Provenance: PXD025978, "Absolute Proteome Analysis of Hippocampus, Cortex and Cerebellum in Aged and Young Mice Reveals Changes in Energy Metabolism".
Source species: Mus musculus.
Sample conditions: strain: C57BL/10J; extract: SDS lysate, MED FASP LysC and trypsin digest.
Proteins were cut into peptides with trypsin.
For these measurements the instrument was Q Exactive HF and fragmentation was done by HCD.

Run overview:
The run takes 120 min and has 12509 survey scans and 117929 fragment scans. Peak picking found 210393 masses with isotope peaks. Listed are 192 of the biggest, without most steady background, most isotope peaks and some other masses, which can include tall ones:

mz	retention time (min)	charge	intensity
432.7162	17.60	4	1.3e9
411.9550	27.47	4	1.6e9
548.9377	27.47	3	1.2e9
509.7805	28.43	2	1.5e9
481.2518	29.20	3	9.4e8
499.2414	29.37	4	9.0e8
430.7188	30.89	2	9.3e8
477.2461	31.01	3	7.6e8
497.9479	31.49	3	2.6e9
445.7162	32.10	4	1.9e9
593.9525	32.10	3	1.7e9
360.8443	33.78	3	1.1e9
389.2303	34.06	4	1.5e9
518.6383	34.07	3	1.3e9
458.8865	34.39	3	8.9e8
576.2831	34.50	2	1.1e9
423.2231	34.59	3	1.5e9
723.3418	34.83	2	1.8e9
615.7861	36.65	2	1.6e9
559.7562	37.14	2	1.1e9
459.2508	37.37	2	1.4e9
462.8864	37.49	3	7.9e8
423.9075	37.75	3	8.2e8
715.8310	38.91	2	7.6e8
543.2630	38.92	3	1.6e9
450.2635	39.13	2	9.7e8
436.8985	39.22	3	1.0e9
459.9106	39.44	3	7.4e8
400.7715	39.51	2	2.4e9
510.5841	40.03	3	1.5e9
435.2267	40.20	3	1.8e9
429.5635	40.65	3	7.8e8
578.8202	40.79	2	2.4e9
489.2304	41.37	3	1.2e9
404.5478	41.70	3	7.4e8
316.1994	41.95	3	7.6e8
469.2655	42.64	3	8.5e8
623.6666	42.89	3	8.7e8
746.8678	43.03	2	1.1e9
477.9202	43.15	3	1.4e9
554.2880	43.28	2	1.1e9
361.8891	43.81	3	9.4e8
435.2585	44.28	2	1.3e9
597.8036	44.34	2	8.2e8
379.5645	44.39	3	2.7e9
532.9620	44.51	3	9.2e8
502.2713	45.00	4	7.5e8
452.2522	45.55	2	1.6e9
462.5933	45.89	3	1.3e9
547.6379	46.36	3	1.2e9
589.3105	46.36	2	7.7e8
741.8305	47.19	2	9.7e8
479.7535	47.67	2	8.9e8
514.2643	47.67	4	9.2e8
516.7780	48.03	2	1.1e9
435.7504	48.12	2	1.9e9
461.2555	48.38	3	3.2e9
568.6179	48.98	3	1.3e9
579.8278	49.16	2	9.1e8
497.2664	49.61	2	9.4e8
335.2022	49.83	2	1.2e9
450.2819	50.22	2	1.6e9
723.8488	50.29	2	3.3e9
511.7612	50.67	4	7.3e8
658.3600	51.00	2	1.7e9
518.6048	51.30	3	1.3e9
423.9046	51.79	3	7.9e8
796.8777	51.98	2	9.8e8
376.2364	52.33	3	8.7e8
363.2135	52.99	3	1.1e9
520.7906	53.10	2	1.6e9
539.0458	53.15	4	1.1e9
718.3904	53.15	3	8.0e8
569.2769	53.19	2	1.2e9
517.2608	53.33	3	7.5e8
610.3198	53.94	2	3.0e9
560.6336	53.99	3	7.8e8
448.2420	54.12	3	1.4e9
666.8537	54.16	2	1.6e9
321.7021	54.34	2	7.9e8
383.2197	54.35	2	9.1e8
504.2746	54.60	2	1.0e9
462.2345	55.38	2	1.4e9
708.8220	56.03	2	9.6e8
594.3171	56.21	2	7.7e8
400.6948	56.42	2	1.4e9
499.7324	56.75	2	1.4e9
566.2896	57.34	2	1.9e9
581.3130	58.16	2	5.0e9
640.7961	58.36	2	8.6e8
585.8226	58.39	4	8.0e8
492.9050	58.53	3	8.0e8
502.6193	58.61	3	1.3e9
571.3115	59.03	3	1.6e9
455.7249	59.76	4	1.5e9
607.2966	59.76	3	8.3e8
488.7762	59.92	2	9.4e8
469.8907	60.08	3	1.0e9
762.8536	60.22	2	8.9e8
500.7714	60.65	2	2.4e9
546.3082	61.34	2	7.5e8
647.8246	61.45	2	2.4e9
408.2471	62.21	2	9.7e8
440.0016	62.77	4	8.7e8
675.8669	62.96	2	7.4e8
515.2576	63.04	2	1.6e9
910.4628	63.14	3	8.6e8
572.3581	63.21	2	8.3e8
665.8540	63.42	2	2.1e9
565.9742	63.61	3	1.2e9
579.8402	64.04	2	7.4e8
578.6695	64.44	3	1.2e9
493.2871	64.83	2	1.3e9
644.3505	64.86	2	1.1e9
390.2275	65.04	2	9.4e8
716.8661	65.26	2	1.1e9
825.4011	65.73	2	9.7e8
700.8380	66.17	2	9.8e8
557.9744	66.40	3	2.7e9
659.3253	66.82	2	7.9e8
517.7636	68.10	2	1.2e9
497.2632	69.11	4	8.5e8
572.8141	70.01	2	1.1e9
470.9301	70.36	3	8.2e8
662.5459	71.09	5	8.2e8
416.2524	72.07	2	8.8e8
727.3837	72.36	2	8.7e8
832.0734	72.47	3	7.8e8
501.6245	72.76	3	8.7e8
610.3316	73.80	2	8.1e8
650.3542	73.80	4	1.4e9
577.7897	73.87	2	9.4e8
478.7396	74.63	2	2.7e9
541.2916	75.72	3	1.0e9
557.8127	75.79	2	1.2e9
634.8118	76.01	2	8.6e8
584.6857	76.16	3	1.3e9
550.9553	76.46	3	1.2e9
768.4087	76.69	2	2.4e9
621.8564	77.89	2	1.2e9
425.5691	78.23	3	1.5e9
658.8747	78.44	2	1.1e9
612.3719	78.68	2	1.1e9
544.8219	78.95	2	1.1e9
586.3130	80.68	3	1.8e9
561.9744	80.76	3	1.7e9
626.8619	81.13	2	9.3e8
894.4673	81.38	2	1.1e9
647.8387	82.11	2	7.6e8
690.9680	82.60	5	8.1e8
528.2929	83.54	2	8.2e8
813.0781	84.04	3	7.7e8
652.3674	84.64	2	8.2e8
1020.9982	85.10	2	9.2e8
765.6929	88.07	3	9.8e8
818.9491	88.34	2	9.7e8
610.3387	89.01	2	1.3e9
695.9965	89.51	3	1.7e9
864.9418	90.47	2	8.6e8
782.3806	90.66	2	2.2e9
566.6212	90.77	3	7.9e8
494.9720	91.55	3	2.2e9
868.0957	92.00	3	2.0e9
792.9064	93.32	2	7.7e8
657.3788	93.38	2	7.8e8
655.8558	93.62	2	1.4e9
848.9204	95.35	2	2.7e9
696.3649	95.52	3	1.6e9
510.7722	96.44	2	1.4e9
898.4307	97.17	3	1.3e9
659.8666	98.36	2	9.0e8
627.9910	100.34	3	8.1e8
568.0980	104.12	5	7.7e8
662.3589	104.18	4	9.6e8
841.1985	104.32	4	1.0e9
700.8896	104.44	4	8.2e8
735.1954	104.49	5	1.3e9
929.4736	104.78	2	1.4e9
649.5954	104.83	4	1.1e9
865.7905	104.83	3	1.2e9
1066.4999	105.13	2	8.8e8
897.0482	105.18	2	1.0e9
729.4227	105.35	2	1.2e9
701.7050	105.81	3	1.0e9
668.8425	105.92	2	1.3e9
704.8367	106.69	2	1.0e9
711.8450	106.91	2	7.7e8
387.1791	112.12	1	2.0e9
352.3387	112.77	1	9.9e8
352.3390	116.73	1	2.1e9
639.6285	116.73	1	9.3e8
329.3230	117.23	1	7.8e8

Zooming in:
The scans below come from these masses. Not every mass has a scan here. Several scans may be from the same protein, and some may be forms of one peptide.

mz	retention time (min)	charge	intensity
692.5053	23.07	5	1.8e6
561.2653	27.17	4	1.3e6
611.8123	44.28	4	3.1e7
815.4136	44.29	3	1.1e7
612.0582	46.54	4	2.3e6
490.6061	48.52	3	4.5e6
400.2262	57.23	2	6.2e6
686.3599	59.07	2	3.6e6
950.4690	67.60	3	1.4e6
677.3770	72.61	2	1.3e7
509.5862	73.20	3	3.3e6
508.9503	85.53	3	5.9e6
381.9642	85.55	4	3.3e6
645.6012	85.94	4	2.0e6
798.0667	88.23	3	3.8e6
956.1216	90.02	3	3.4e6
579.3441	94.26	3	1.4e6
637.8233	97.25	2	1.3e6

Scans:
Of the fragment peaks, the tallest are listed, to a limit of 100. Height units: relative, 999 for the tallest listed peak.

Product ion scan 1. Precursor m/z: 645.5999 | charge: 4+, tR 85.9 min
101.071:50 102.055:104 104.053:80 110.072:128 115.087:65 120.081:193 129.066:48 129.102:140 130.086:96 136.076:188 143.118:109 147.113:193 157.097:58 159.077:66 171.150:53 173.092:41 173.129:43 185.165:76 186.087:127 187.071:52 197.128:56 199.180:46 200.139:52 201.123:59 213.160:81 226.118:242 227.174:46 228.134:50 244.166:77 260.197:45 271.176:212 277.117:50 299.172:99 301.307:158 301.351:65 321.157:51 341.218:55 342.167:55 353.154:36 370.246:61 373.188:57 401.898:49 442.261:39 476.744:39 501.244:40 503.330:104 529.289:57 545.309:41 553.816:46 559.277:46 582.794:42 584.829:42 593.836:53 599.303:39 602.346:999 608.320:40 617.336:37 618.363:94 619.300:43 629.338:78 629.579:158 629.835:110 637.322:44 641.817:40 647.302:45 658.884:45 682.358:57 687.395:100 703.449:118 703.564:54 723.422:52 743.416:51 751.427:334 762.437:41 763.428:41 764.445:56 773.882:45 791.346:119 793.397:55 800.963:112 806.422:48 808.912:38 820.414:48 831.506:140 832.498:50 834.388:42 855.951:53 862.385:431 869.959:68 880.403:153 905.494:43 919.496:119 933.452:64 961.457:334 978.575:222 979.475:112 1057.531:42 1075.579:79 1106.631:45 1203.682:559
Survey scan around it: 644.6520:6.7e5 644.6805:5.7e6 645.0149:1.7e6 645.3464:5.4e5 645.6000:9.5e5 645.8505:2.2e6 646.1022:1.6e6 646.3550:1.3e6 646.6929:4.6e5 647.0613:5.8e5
Proposed peptide: EGPMIHSGAVVGAGLPQFQSISLRK - 0.99
Labelled peaks:
* 101.071 = imm. Q
* 102.055 = a1
* 104.053 = imm. M
* 110.072 = imm. H
* 120.081 = imm. F
* 129.066 = internal GA
* 129.102 = y1-H2O
* 130.086 = y1-NH3
* 147.113 = y1
* 157.097 = internal VG
* 159.077 = a2
* 173.129 = internal SI-CO
* 186.087 = internal GAG
* 187.071 = b2
* 200.139 = y3-NH3++
* 201.123 = internal SI
* 226.118 = internal PQ
* 228.134 = internal GAV
* 299.172 = internal GAGL
* 373.188 = internal PQF
* 401.898 = y10+++
* 501.244 = internal PQFQ
* 503.330 = y4
* 545.309 = y9-NH3++
* 553.816 = y9++
* 559.277 = b12-H2O++
* 593.836 = y10-NH3++
* 602.346 = y10++
* 647.302 = b6-H2O
* 658.884 = y11++
* 687.395 = y12++
* 703.449 = y6
* 751.427 = y14++
* 791.346 = b8-H2O
* 800.963 = y15++
* 831.506 = y7
* 862.385 = b9-H2O
* 880.403 = b9
* 961.457 = b10-H2O
* 978.575 = y8
* 979.475 = b10
* 1106.631 = y9
* 1203.682 = y10

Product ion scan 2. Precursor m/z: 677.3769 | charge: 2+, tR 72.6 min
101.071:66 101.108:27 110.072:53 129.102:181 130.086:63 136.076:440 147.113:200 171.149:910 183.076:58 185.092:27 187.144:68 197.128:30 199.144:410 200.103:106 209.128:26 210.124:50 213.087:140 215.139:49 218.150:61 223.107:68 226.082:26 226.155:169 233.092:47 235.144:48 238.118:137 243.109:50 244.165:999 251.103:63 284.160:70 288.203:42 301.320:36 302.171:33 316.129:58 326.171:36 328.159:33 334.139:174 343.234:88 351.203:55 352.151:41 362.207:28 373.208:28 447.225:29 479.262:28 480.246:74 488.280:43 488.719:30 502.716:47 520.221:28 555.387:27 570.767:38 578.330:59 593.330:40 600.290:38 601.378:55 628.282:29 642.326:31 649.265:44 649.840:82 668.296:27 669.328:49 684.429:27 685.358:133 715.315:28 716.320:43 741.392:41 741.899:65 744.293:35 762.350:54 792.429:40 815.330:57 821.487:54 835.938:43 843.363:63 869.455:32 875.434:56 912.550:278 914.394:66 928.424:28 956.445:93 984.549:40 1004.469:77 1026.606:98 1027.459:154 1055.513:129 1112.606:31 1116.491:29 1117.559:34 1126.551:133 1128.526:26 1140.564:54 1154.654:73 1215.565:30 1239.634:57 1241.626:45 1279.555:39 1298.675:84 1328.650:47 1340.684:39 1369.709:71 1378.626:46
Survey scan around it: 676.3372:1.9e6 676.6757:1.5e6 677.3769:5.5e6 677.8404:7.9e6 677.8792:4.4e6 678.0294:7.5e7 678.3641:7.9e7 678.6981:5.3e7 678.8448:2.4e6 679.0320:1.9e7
Proposed peptide: AQQNPTLLAELR - 0.90
Labelled peaks:
* 101.071 = imm. Q
* 183.076 = b2-NH3
* 200.103 = b2
* 288.203 = y2
* 328.159 = b3
* 488.280 = y4
* 601.378 = y5
* 912.550 = y8
* 1026.606 = y9
* 1154.654 = y10
Further peaks fit a co-eluting peptide: VVYSTLAGEQYHEVLVPK (3+, m/z 678.03): y1 147.113, b2 199.144, y2 244.165, y3 343.234, b3 362.207, y5 555.387, y6 684.429, y7 821.487, y8 984.549, y9 1112.606, y11 1298.675, y12 1369.709

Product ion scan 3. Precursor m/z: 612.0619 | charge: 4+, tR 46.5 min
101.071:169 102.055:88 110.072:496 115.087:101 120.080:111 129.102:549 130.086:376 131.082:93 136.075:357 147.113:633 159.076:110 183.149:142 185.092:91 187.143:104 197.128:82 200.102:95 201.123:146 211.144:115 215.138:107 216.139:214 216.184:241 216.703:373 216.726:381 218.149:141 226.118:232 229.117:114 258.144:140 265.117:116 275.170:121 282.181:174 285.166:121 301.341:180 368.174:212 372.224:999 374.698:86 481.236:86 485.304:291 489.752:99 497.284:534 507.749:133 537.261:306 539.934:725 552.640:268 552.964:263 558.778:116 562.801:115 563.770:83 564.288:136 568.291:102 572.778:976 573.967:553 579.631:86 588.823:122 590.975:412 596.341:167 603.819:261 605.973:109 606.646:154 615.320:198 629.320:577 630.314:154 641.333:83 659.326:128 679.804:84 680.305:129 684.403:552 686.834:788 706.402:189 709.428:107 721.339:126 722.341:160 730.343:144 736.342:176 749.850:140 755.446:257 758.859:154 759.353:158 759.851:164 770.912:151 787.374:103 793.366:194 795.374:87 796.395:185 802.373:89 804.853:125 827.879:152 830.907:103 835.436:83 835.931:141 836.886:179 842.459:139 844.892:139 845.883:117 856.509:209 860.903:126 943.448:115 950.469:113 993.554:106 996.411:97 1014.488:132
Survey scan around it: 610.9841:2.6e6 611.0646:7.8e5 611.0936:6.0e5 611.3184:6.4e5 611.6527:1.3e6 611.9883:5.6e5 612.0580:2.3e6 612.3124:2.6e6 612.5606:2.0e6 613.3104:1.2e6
Proposed peptide: GARPGPGLHDN(+0.98)AIDSGSSAAQLPQK - 0.85; something else - 0.15
Labelled peaks:
* 101.071 = a2
* 110.072 = imm. H
* 129.102 = y1-H2O
* 130.086 = y1-NH3
* 131.082 = internal SA-CO
* 147.113 = y1
* 159.076 = internal SA
* 183.149 = internal LP-CO
* 200.102 = internal AQ
* 201.123 = internal ID-CO
* 211.144 = internal LP
* 226.118 = internal PQ
* 229.117 = internal ID
* 258.144 = y2-NH3
* 275.170 = y2
* 285.166 = b3
* 372.224 = y3
* 485.304 = y4
* 537.261 = b11++
* 563.770 = b12-H2O++
* 572.778 = b12++
* 596.341 = y5-NH3
* 629.320 = b13++
* 684.403 = y6
* 686.834 = b14++
* 706.402 = b8
* 721.339 = b15-H2O++
* 730.343 = b15++
* 749.850 = b16-H2O++
* 755.446 = y7
* 758.859 = b16++
* 793.366 = b17-H2O++
* 802.373 = b17++
* 836.886 = b18-H2O++
* 842.459 = y8
* 845.883 = b18++

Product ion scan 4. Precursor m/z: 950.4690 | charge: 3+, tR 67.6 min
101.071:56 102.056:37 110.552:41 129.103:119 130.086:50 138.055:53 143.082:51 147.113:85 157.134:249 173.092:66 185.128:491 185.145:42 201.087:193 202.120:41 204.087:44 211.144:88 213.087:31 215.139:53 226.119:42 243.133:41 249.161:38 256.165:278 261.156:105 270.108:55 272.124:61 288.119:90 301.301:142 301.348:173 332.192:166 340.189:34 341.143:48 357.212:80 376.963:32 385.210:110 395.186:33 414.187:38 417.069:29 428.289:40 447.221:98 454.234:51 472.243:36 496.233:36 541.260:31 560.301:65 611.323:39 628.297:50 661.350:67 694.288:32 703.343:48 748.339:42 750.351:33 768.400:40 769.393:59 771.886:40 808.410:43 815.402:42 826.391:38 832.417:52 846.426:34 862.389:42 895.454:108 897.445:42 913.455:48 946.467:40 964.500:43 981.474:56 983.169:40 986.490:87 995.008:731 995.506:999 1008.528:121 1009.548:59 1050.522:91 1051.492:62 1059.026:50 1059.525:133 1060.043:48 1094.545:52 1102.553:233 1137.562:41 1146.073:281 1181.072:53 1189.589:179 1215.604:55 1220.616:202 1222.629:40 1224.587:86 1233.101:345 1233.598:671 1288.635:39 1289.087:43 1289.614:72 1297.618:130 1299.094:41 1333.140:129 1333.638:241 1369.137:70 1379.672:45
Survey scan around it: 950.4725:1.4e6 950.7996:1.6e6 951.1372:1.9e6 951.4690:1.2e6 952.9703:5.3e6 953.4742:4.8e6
Proposed peptide: LAAESSSSQPTQQRSAPDISFTIDANK - 0.99
Labelled peaks:
* 101.071 = imm. Q
* 102.056 = imm. E
* 129.103 = y1-H2O
* 130.086 = y1-NH3
* 143.082 = internal AA
* 147.113 = y1
* 157.134 = a2
* 173.092 = internal AE-CO
* 185.128 = b2
* 201.087 = internal AE
* 213.087 = internal PD
* 215.139 = internal TI
* 226.119 = internal QP
* 256.165 = b3
* 261.156 = y2
* 270.108 = internal AES-H2O
* 272.124 = internal AAE
* 288.119 = internal AES
* 332.192 = y3
* 357.212 = a4
* 385.210 = b4
* 447.221 = y4
* 454.234 = b5-H2O
* 472.243 = b5
* 541.260 = b6-H2O
* 560.301 = y5
* 611.323 = internal PTQQR
* 628.297 = b7-H2O
* 661.350 = y6
* 808.410 = y7
* 815.402 = b16++
* 895.454 = y8
* 946.467 = y17++
* 986.490 = y18-NH3++
* 995.008 = y18++
* 995.506 = y18++ iso1
* 1008.528 = y9
* 1050.522 = y19-NH3++
* 1059.026 = y19++
* 1102.553 = y20++
* 1137.562 = y21-NH3++
* 1146.073 = y21++
* 1181.072 = y22-NH3++
* 1189.589 = y22++
* 1220.616 = y11
* 1224.587 = y23-NH3++
* 1233.101 = y23++
* 1233.598 = y23++ iso1
* 1288.635 = y24-H2O++
* 1289.087 = y24-NH3++
* 1297.618 = y24++
* 1333.140 = y25++
* 1333.638 = y25++ iso1

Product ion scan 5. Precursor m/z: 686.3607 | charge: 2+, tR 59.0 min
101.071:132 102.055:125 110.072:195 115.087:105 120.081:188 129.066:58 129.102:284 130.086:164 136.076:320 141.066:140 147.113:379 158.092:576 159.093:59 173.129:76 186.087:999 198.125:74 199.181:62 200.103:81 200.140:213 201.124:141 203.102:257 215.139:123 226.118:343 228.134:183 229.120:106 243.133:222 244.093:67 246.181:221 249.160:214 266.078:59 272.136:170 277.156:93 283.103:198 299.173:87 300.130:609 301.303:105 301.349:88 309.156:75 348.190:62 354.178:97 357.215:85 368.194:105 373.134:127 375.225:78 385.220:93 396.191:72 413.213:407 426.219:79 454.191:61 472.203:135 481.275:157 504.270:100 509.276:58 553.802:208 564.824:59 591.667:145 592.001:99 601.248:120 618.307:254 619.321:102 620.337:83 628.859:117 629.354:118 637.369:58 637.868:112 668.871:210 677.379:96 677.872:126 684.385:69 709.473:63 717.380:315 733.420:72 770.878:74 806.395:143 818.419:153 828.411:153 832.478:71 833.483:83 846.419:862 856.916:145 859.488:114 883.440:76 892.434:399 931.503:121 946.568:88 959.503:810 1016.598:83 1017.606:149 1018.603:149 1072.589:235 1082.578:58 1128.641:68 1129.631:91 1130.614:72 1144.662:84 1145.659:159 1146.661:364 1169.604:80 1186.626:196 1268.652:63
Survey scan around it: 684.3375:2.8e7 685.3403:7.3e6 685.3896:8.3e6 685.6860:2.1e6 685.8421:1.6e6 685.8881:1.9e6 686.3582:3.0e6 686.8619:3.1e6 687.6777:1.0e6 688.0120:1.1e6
Proposed peptide: NANLIEVNEEVK - 0.99
Labelled peaks:
* 102.055 = imm. E
* 129.102 = y1-H2O
* 130.086 = y1-NH3
* 147.113 = y1
* 158.092 = a2
* 186.087 = b2
* 200.140 = internal NL-CO
* 201.124 = internal EV-CO
* 215.139 = internal IE-CO
* 228.134 = internal NL
* 229.120 = internal EV
* 243.133 = internal IE
* 244.093 = internal NE
* 246.181 = y2
* 272.136 = a3
* 283.103 = b3-NH3
* 299.173 = internal ANL
* 300.130 = b3
* 357.215 = y3-H2O
* 373.134 = internal NEE
* 375.225 = y3
* 385.220 = a4
* 396.191 = b4-NH3
* 413.213 = b4
* 472.203 = internal EVNE
* 504.270 = y4
* 509.276 = b5-NH3
* 618.307 = y5
* 620.337 = y11-H2O++
* 717.380 = y6
* 828.411 = y7-H2O
* 846.419 = y7
* 959.503 = y8
* 1072.589 = y9
* 1169.604 = y10-NH3
* 1186.626 = y10

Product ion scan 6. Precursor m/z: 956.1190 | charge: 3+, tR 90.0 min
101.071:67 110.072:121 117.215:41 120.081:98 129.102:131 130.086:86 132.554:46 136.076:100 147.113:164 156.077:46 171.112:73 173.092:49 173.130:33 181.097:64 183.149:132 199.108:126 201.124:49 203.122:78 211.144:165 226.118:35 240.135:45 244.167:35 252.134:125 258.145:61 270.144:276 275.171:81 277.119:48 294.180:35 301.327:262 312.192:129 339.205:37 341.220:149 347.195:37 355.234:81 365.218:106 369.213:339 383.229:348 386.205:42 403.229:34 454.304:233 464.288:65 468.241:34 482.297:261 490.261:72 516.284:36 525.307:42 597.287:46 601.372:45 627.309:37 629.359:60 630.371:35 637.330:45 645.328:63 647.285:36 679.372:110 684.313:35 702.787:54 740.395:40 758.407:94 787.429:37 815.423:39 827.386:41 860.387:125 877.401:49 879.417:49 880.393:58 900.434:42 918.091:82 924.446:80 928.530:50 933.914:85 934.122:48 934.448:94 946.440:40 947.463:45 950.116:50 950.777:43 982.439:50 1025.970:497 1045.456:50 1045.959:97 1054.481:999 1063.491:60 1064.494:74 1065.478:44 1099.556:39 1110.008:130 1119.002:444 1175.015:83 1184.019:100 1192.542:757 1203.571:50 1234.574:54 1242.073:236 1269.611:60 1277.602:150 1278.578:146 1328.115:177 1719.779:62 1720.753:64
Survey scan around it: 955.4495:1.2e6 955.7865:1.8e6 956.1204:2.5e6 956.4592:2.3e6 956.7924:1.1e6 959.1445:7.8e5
Proposed peptide: LPTAVFEGPSFGYTEQSARSCFSQQK picked at isotope +1 - 0.99
Labelled peaks:
* 101.071 = imm. Q
* 120.081 = imm. F
* 129.102 = y1-H2O
* 130.086 = y1-NH3
* 136.076 = imm. Y
* 147.113 = y1
* 171.112 = internal AV
* 173.092 = internal TA
* 181.097 = internal PT-H2O
* 183.149 = a2
* 199.108 = internal PT
* 211.144 = b2
* 252.134 = internal PTA-H2O
* 258.145 = y2-NH3
* 270.144 = internal PTA
* 275.171 = y2
* 277.119 = internal FE
* 294.180 = b3-H2O
* 312.192 = b3
* 355.234 = a4
* 365.218 = b4-H2O
* 369.213 = internal PTAV
* 383.229 = b4
* 386.205 = y3-NH3
* 403.229 = y3
* 454.304 = a5
* 464.288 = b5-H2O
* 482.297 = b5
* 490.261 = y4
* 516.284 = internal PTAVF
* 601.372 = a6
* 629.359 = b6
* 637.330 = y5
* 645.328 = internal PTAVFE
* 740.395 = b7-H2O
* 758.407 = b7
* 815.423 = b8
* 827.386 = y7
* 860.387 = y15++
* 918.091 = y25+++
* 933.914 = y16++
* 950.116 = parent-NH3+++
* 1025.970 = y18++
* 1045.959 = y19-NH3++
* 1054.481 = y19++
* 1110.008 = y20-H2O++
* 1119.002 = y20++
* 1184.019 = y21-NH3++
* 1192.542 = y21++
* 1242.073 = y22++
* 1269.611 = y11
* 1277.602 = y23++
* 1328.115 = y24++
* 1719.779 = y15

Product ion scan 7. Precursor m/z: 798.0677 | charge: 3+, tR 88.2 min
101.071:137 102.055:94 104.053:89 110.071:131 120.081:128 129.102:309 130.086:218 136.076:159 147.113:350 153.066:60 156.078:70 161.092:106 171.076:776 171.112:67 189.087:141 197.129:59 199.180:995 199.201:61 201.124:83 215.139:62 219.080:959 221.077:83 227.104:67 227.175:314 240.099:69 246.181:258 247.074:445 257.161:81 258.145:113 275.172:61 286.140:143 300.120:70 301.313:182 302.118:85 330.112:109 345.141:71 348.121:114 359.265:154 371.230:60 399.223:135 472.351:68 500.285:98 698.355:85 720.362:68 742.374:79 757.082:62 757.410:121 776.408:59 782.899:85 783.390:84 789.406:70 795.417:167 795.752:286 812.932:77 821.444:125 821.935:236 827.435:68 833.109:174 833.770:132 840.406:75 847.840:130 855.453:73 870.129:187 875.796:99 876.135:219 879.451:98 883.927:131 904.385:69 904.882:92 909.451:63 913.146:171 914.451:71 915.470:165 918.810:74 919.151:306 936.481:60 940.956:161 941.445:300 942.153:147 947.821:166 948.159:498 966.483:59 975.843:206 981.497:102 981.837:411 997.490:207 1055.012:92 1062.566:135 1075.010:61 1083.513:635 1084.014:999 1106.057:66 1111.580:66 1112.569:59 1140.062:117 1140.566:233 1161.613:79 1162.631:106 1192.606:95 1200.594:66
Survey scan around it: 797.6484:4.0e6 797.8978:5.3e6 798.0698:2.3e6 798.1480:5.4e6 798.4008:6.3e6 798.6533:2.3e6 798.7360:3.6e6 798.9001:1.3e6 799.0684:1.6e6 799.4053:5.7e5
Proposed peptide: ILGDINSDFTRADEDEEIIVK - 0.99
Labelled peaks:
* 102.055 = imm. E
* 120.081 = imm. F
* 129.102 = y1-H2O
* 130.086 = y1-NH3
* 147.113 = y1
* 199.180 = a2
* 227.175 = b2
* 246.181 = y2
* 286.140 = internal LGD
* 359.265 = y3
* 371.230 = a4
* 399.223 = b4
* 472.351 = y4
* 782.899 = y13++
* 840.406 = y14++
* 883.927 = y15++
* 940.956 = y16++
* 997.490 = y17++
* 1055.012 = y18++
* 1075.010 = y19-NH3++
* 1083.513 = y19++
* 1084.014 = y19++ iso1
* 1140.062 = y20++
* 1140.566 = y20++ iso1

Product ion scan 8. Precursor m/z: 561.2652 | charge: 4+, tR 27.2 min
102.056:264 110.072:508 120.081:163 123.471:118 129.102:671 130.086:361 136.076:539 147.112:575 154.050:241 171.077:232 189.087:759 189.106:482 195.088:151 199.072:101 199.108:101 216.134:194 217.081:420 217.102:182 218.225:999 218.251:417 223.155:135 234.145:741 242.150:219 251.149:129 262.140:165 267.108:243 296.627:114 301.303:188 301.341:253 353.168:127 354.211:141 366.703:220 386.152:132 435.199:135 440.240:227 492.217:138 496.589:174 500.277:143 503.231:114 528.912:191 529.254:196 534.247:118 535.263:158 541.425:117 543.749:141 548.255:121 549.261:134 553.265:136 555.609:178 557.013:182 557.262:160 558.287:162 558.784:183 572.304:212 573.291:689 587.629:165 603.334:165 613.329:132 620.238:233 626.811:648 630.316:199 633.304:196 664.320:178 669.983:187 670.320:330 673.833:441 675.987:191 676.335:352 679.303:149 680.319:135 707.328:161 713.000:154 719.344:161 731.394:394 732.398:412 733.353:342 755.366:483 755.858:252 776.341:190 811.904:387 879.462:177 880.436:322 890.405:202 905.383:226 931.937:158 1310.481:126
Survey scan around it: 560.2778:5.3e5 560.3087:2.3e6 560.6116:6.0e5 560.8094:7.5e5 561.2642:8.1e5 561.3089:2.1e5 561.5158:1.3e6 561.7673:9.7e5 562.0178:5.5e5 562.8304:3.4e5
Proposed peptide: SEEHHLYSNPVREEATESK - 0.99
Labelled peaks:
* 102.056 = imm. E
* 110.072 = imm. H
* 129.102 = y1-H2O
* 130.086 = y1-NH3
* 136.076 = imm. Y
* 147.112 = y1
* 189.087 = a2
* 199.072 = b2-H2O
* 216.134 = y2-H2O
* 217.081 = b2
* 234.145 = y2
* 492.217 = b8++
* 535.263 = y5
* 557.013 = parent-NH3++++
* 557.262 = parent-NH3++++ iso1
* 573.291 = y10++
* 620.238 = b5
* 630.316 = y11++
* 664.320 = y6
* 673.833 = y12++
* 675.987 = y17+++
* 755.366 = y13++
* 776.341 = y7-NH3
* 811.904 = y14++
* 880.436 = y15++
* 931.937 = b16-NH3++

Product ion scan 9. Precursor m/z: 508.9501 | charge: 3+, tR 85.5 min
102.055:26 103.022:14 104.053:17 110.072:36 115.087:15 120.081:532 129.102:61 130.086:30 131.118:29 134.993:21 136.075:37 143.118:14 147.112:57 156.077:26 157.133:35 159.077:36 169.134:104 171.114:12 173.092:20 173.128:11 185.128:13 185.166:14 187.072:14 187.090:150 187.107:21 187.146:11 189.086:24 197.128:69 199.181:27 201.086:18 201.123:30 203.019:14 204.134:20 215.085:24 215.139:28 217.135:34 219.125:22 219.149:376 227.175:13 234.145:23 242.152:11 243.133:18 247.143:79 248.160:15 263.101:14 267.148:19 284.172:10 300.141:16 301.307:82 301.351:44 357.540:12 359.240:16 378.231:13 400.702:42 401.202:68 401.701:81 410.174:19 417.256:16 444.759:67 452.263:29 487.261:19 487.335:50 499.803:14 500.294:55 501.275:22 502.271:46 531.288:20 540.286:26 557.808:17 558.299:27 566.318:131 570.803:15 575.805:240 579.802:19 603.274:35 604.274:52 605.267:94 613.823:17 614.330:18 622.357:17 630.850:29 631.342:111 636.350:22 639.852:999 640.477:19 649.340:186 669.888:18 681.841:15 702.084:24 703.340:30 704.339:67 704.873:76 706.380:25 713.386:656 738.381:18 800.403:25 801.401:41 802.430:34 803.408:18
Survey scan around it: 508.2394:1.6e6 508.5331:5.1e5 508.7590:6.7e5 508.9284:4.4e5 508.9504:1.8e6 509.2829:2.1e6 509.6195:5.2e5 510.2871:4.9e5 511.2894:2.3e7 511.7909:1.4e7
Proposed peptide: VFFDLMREIRAK - 0.99
Labelled peaks:
* 102.055 = imm. E
* 104.053 = imm. M
* 120.081 = imm. F
* 129.102 = y1-H2O
* 130.086 = y1-NH3
* 147.112 = y1
* 201.123 = y2-NH3
* 215.139 = internal EI-CO
* 219.149 = a2
* 243.133 = internal EI
* 247.143 = b2
* 263.101 = internal FD
* 378.231 = y6-NH3++
* 452.263 = y7++
* 487.335 = y4
* 499.803 = y8-H2O++
* 500.294 = y8-NH3++
* 557.808 = y9-NH3++
* 566.318 = y9++
* 630.850 = y10-H2O++
* 631.342 = y10-NH3++
* 639.852 = y10++
* 704.873 = y11-NH3++
* 713.386 = y11++

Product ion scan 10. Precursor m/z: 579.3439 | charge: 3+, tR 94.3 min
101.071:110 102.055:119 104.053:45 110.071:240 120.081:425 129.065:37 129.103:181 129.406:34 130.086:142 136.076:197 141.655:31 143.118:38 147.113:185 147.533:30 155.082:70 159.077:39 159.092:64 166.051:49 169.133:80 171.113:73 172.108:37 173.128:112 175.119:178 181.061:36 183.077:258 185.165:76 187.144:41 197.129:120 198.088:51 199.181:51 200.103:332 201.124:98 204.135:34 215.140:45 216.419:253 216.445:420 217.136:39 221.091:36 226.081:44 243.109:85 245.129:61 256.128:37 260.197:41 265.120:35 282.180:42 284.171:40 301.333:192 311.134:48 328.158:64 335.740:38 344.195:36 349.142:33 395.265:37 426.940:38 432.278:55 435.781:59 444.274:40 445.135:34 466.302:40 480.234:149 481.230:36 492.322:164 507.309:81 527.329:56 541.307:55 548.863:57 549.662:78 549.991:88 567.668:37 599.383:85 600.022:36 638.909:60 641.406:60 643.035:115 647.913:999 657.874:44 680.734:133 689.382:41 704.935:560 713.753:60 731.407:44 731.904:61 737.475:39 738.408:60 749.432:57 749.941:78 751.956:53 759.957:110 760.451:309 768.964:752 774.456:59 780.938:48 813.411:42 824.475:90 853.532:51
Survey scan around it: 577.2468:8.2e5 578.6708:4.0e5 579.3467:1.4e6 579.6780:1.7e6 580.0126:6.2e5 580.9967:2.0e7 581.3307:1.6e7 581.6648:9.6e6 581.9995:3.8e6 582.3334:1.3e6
Proposed peptide: AQQNPTLLAELRLLR - 0.99
Labelled peaks:
* 101.071 = imm. Q
* 102.055 = imm. E
* 172.108 = a2
* 175.119 = y1
* 183.077 = b2-NH3
* 187.144 = internal TL-CO
* 197.129 = internal TL-H2O
* 200.103 = b2
* 215.140 = internal TL
* 243.109 = internal QN
* 311.134 = b3-NH3
* 328.158 = b3
* 335.740 = y5++
* 435.781 = y7++
* 492.322 = y8++
* 548.863 = y9++
* 599.383 = y10++
* 638.909 = y11-H2O++
* 647.913 = y11++
* 704.935 = y12++
* 759.957 = y13-H2O++
* 760.451 = y13-NH3++
* 768.964 = y13++
* 824.475 = y14-NH3++
* 853.532 = y7-NH3

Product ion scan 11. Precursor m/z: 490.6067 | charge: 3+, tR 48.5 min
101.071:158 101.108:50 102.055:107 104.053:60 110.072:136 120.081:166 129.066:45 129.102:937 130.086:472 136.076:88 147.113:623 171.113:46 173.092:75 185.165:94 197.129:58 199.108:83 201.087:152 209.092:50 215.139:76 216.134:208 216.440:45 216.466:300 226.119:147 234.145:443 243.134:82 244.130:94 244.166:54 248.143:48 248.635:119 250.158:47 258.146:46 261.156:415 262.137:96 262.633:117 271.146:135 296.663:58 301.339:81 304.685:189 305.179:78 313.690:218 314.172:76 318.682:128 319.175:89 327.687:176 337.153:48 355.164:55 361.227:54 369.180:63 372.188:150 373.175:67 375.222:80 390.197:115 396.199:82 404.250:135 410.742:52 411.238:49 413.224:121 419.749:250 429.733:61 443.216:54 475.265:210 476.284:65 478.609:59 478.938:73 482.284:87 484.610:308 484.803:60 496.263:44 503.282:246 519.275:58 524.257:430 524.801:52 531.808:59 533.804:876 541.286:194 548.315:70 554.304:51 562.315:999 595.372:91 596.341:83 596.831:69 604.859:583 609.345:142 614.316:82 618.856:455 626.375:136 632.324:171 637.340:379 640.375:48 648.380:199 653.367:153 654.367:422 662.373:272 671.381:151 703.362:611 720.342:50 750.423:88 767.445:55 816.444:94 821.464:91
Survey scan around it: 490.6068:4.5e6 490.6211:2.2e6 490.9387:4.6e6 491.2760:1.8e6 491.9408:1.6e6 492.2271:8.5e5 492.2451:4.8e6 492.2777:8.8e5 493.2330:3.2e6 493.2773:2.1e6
Proposed peptide: QQRQLIAELENK - 0.99
Labelled peaks:
* 101.071 = a1
* 101.108 = imm. K
* 102.055 = imm. E
* 129.102 = y1-H2O
* 130.086 = y1-NH3
* 147.113 = y1
* 173.092 = internal AE-CO
* 201.087 = internal AE
* 215.139 = internal EL-CO
* 243.134 = internal EL
* 244.130 = y2-NH3
* 261.156 = y2
* 262.137 = b4-H2O++
* 262.633 = b4-NH3++
* 271.146 = b4++
* 314.172 = internal IAE
* 318.682 = b5-H2O++
* 319.175 = b5-NH3++
* 327.687 = b5++
* 372.188 = y3-H2O
* 373.175 = y3-NH3
* 375.222 = b6-H2O++
* 390.197 = y3
* 396.199 = b3-NH3
* 410.742 = b7-H2O++
* 411.238 = b7-NH3++
* 413.224 = b3
* 419.749 = b7++
* 443.216 = internal AELE
* 475.265 = b8-H2O++
* 484.610 = parent-H2O+++
* 503.282 = y4
* 524.257 = b4-NH3
* 531.808 = b9-H2O++
* 541.286 = b4
* 614.316 = y5-H2O
* 626.375 = a5
* 632.324 = y5
* 637.340 = b5-NH3
* 654.367 = b5
* 662.373 = y11-H2O++
* 671.381 = y11++
* 703.362 = y6
* 750.423 = b6-NH3
* 767.445 = b6
* 816.444 = y7
* 821.464 = b7-NH3

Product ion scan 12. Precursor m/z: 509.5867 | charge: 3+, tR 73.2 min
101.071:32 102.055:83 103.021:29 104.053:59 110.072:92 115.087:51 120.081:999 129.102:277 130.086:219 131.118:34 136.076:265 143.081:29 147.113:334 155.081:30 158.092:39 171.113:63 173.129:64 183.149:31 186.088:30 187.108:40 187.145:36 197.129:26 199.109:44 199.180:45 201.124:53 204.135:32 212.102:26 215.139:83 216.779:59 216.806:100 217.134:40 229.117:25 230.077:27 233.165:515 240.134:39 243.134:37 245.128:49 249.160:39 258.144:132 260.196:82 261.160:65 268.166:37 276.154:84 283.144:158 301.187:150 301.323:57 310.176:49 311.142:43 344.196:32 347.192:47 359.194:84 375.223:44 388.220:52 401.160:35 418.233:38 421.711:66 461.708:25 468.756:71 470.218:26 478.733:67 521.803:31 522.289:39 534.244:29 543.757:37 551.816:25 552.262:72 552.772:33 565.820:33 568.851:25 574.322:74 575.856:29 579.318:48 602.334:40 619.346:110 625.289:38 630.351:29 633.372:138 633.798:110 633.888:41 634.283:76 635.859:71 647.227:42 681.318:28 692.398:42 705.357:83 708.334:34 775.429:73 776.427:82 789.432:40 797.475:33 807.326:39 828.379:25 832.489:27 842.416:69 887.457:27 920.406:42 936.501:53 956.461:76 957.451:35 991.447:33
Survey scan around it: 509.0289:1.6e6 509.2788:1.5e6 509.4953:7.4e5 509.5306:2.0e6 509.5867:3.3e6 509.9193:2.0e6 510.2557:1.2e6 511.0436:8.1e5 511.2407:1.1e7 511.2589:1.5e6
Proposed peptide: FIYFNHMNLAEK - 0.99
Labelled peaks:
* 102.055 = imm. E
* 104.053 = imm. M
* 110.072 = imm. H
* 120.081 = imm. F
* 129.102 = y1-H2O
* 130.086 = y1-NH3
* 136.076 = imm. Y
* 147.113 = y1
* 233.165 = a2
* 258.144 = y2-H2O
* 261.160 = b2
* 276.154 = y2
* 347.192 = y3
* 421.711 = y7++
* 470.218 = y8-NH3++
* 478.733 = y8++
* 534.244 = b8++
* 543.757 = y9-NH3++
* 552.262 = y9++
* 574.322 = y5
* 625.289 = y10-NH3++
* 633.798 = y10++
* 705.357 = y6
* 842.416 = y7
* 956.461 = y8

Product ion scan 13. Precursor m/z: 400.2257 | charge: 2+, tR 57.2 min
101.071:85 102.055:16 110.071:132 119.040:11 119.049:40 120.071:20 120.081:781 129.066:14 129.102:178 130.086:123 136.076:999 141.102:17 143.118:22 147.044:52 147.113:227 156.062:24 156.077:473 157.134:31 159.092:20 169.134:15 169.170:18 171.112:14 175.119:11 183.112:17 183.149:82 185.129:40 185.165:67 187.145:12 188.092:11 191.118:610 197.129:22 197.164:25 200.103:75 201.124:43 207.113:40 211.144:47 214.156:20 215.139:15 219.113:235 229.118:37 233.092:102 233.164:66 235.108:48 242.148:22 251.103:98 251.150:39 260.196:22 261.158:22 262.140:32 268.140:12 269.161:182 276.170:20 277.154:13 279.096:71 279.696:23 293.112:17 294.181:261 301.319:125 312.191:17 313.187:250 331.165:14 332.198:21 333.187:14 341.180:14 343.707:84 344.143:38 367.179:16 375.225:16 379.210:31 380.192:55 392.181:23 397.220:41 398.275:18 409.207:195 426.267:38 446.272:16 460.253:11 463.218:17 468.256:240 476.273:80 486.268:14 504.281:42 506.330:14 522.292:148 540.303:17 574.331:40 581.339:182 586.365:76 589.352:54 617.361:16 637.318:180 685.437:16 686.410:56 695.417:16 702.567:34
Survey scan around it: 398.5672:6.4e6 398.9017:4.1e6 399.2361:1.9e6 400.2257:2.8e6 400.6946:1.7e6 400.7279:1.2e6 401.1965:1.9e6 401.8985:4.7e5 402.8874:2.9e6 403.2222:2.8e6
Proposed peptide: AFLAQIH - 0.98
Labelled peaks:
* 101.071 = imm. Q
* 110.071 = imm. H
* 120.081 = imm. F
* 156.077 = y1
* 191.118 = a2
* 219.113 = b2
* 251.150 = y2-H2O
* 269.161 = y2
* 313.187 = internal LAQ
* 332.198 = b3
* 379.210 = y3-H2O
* 380.192 = y3-NH3
* 397.220 = y3
* 460.253 = internal FLAQ
* 468.256 = y4
* 581.339 = y5

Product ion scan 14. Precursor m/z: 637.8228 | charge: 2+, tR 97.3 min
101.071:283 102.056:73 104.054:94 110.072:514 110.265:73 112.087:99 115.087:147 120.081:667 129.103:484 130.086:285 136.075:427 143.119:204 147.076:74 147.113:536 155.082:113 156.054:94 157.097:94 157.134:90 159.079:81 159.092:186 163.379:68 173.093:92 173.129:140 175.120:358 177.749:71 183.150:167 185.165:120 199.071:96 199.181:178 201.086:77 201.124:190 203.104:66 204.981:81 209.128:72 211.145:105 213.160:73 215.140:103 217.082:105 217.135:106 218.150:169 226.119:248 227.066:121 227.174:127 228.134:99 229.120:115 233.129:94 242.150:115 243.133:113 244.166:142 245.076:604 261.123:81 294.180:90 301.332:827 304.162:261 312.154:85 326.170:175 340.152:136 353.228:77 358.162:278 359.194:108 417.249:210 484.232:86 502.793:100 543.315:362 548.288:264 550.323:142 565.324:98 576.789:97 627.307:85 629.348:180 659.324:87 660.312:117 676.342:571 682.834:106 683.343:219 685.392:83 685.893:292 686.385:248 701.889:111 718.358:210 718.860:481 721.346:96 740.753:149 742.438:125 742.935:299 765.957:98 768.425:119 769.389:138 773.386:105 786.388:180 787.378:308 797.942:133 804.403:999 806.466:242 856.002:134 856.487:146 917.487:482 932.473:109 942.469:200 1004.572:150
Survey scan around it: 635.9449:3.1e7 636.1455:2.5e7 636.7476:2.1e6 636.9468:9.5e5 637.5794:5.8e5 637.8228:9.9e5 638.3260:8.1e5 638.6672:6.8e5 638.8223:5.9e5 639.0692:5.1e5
Proposed peptide: EDLLQQMLER - 0.99
Labelled peaks:
* 101.071 = imm. Q
* 102.056 = a1
* 104.054 = imm. M
* 112.087 = imm. R-NH3
* 175.120 = y1
* 217.082 = a2
* 227.066 = b2-H2O
* 245.076 = b2
* 304.162 = y2
* 340.152 = b3-H2O
* 358.162 = b3
* 417.249 = y3
* 548.288 = y4
* 659.324 = y5-NH3
* 676.342 = y5
* 786.388 = y6-H2O
* 787.378 = y6-NH3
* 804.403 = y6
* 917.487 = y7

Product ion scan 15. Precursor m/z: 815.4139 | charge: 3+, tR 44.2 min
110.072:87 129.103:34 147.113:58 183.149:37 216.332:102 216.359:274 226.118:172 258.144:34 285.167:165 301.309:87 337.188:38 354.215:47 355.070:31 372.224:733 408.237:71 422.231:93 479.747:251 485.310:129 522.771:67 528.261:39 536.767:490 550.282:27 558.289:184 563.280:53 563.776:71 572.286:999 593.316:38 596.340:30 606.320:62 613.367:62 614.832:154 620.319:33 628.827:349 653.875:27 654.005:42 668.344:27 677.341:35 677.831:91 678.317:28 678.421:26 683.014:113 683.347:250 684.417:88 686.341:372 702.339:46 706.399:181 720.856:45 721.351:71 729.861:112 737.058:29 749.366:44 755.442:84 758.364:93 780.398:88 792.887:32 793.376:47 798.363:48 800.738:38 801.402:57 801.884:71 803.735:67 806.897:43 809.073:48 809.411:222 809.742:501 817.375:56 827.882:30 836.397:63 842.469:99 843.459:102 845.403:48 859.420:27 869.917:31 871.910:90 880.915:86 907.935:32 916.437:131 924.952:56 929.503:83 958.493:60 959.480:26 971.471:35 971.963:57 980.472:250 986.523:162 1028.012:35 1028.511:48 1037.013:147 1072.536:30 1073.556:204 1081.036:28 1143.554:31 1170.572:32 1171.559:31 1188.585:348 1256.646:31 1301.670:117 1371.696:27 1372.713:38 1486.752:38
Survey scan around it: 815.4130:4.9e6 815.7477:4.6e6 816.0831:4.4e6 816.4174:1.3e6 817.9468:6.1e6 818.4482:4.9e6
Relative to scan 3, this peptide measures about 1.00 Da lighter. The peaks in common include scan 3's b3, b8, y1, y3, y4, y7 and y8. Shifted by that mass, divided by the ion's charge: scan 3's b11++ to 536.767, b12++ to 572.286, b13++ to 628.827, b14++ to 686.341, b15++ to 729.861.
Proposed peptide: GARPGPGLHDNAIDSGSSAAQLPQK - 0.99
Labelled peaks:
* 110.072 = imm. H
* 129.103 = y1-H2O
* 147.113 = y1
* 226.118 = internal PQ
* 258.144 = y2-NH3
* 285.167 = b3
* 354.215 = y3-H2O
* 372.224 = y3
* 408.237 = internal RPGP
* 422.231 = b9++
* 479.747 = b10++
* 485.310 = y4
* 528.261 = b11-NH3++
* 536.767 = b11++
* 563.280 = b12-H2O++
* 563.776 = b12-NH3++
* 572.286 = b12++
* 593.316 = b7
* 596.340 = y5-NH3
* 613.367 = y5
* 620.319 = b13-NH3++
* 628.827 = b13++
* 677.341 = b14-H2O++
* 677.831 = b14-NH3++
* 686.341 = b14++
* 706.399 = b8
* 720.856 = b15-H2O++
* 721.351 = b15-NH3++
* 729.861 = b15++
* 749.366 = b16-H2O++
* 755.442 = y7
* 758.364 = b16++
* 792.887 = b17-H2O++
* 793.376 = b17-NH3++
* 801.402 = y16++
* 801.884 = b17++
* 809.411 = parent-H2O+++
* 809.742 = parent-NH3+++
* 836.397 = b18-H2O++
* 842.469 = y8
* 843.459 = b9
* 845.403 = b18++
* 869.917 = y17++
* 871.910 = b19-H2O++
* 880.915 = b19++
* 907.935 = b20-NH3++
* 916.437 = b20++
* 929.503 = y9
* 958.493 = b10
* 971.471 = b21-H2O++
* 971.963 = b21-NH3++
* 980.472 = b21++
* 986.523 = y10
* 1028.012 = b22-H2O++
* 1028.511 = b22-NH3++
* 1037.013 = b22++
* 1072.536 = b11
* 1073.556 = y11
* 1143.554 = b12
* 1170.572 = y12-H2O
* 1171.559 = y12-NH3
* 1188.585 = y12
* 1256.646 = b13
* 1301.670 = y13
* 1371.696 = b14
* 1372.713 = y14
* 1486.752 = y15

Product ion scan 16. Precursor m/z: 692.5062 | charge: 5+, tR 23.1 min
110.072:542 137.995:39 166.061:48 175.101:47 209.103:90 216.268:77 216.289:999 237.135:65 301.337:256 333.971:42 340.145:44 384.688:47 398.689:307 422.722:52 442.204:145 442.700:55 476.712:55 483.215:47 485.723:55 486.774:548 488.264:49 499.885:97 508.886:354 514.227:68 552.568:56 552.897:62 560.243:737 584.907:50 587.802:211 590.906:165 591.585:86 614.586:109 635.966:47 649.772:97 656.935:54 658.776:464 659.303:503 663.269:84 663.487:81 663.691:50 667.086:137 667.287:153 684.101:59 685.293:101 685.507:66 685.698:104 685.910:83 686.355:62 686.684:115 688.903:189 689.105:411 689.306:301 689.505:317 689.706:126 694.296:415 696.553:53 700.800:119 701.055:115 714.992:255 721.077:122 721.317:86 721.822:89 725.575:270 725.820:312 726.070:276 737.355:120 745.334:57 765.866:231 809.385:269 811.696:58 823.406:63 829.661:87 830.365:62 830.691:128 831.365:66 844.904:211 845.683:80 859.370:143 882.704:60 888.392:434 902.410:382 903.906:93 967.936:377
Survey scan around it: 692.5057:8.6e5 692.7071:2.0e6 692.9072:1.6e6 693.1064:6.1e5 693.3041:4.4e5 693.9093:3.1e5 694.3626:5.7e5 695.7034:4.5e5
Proposed peptide: NRSSDVHSSGSSDAHMDASGPSDSDMPSRTRPK - 0.99
Labelled peaks:
* 110.072 = imm. H
* 209.103 = internal AH
* 237.135 = internal VH
* 340.145 = internal AHM
* 398.689 = b7++
* 442.204 = b8++
* 476.712 = b9-H2O++
* 485.723 = b9++
* 486.774 = y8++
* 508.886 = b15+++
* 514.227 = b10++
* 552.568 = b16+++
* 552.897 = b16+++ iso1
* 560.243 = b5
* 587.802 = y10++
* 590.906 = b17+++
* 614.586 = b18+++
* 649.772 = b13-H2O++
* 658.776 = b13++
* 659.303 = b6
* 685.293 = b14-H2O++
* 688.903 = parent-H2O^5
* 689.105 = parent-NH3^5
* 689.306 = parent-NH3^5 iso1
* 689.505 = parent-NH3^5 iso2
* 689.706 = parent-NH3^5 iso3
* 694.296 = b14++
* 714.992 = y20+++
* 737.355 = y13++
* 765.866 = y14++
* 809.385 = y15++
* 829.661 = b25+++
* 830.365 = y24+++
* 844.904 = y16++
* 859.370 = y25+++
* 888.392 = y26+++
* 902.410 = y17++
* 967.936 = y18++

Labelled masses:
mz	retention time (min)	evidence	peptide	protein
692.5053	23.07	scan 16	NRSSDVHSSGSSDAHMDASGPSDSDMPSRTRPK	U2surp
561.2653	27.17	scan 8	SEEHHLYSNPVREEATESK	U2surp
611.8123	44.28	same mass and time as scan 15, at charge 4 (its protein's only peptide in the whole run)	GARPGPGLHDNAIDSGSSAAQLPQK	Sdc3 (rests on one peptide)
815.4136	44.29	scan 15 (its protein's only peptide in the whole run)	GARPGPGLHDNAIDSGSSAAQLPQK	Sdc3 (rests on one peptide)
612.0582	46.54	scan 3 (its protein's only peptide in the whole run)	GARPGPGLHDN(+0.98)AIDSGSSAAQLPQK	Sdc3 (rests on one peptide)
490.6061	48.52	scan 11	QQRQLIAELENK	Dtna (or a close relative)
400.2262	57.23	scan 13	AFLAQIH	Dtna
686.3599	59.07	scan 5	NANLIEVNEEVK	Ccz1
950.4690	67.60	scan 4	LAAESSSSQPTQQRSAPDISFTIDANK	Dtna
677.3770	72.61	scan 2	AQQNPTLLAELR	Dtna
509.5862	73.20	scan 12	FIYFNHMNLAEK	Ccz1
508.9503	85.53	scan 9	VFFDLMREIRAK	Ralb
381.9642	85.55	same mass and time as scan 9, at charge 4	VFFDLMREIRAK	Ralb
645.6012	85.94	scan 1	EGPMIHSGAVVGAGLPQFQSISLRK	Clcn6
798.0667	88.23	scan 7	ILGDINSDFTRADEDEEIIVK	Ccz1
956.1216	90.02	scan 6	LPTAVFEGPSFGYTEQSARSCFSQQK picked at isotope +1	Dtna
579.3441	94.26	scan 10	AQQNPTLLAELRLLR	Dtna
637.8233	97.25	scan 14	EDLLQQMLER	Clcn6

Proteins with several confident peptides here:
- Scans 1 and 14: 2 peptides of H(+)/Cl(-) exchange transporter 6 (Clcn6, O35454). These scans cover residues 200-224 and 704-713 of its 870 residues.
- Scans 2, 4, 6, 10, 11 and 13: 6 peptides of Dystrobrevin alpha (Dtna, Q9D2N4). These scans cover residues 177-202, 441-479, 505-519 and 672-678 of its 746 residues. 1 of the peptides could also come from a close relative.
- Scans 5, 7 and 12: 3 peptides of Vacuolar fusion protein CCZ1 homolog (Ccz1, Q8C1Y8). These scans cover residues 376-387, 410-430 and 455-466 of its 480 residues.
- Scans 8 and 16: 2 peptides of U2 snRNP-associated SURP motif-containing protein (U2surp, Q6NV83). These scans cover residues 16-48 and 811-829 of its 1029 residues.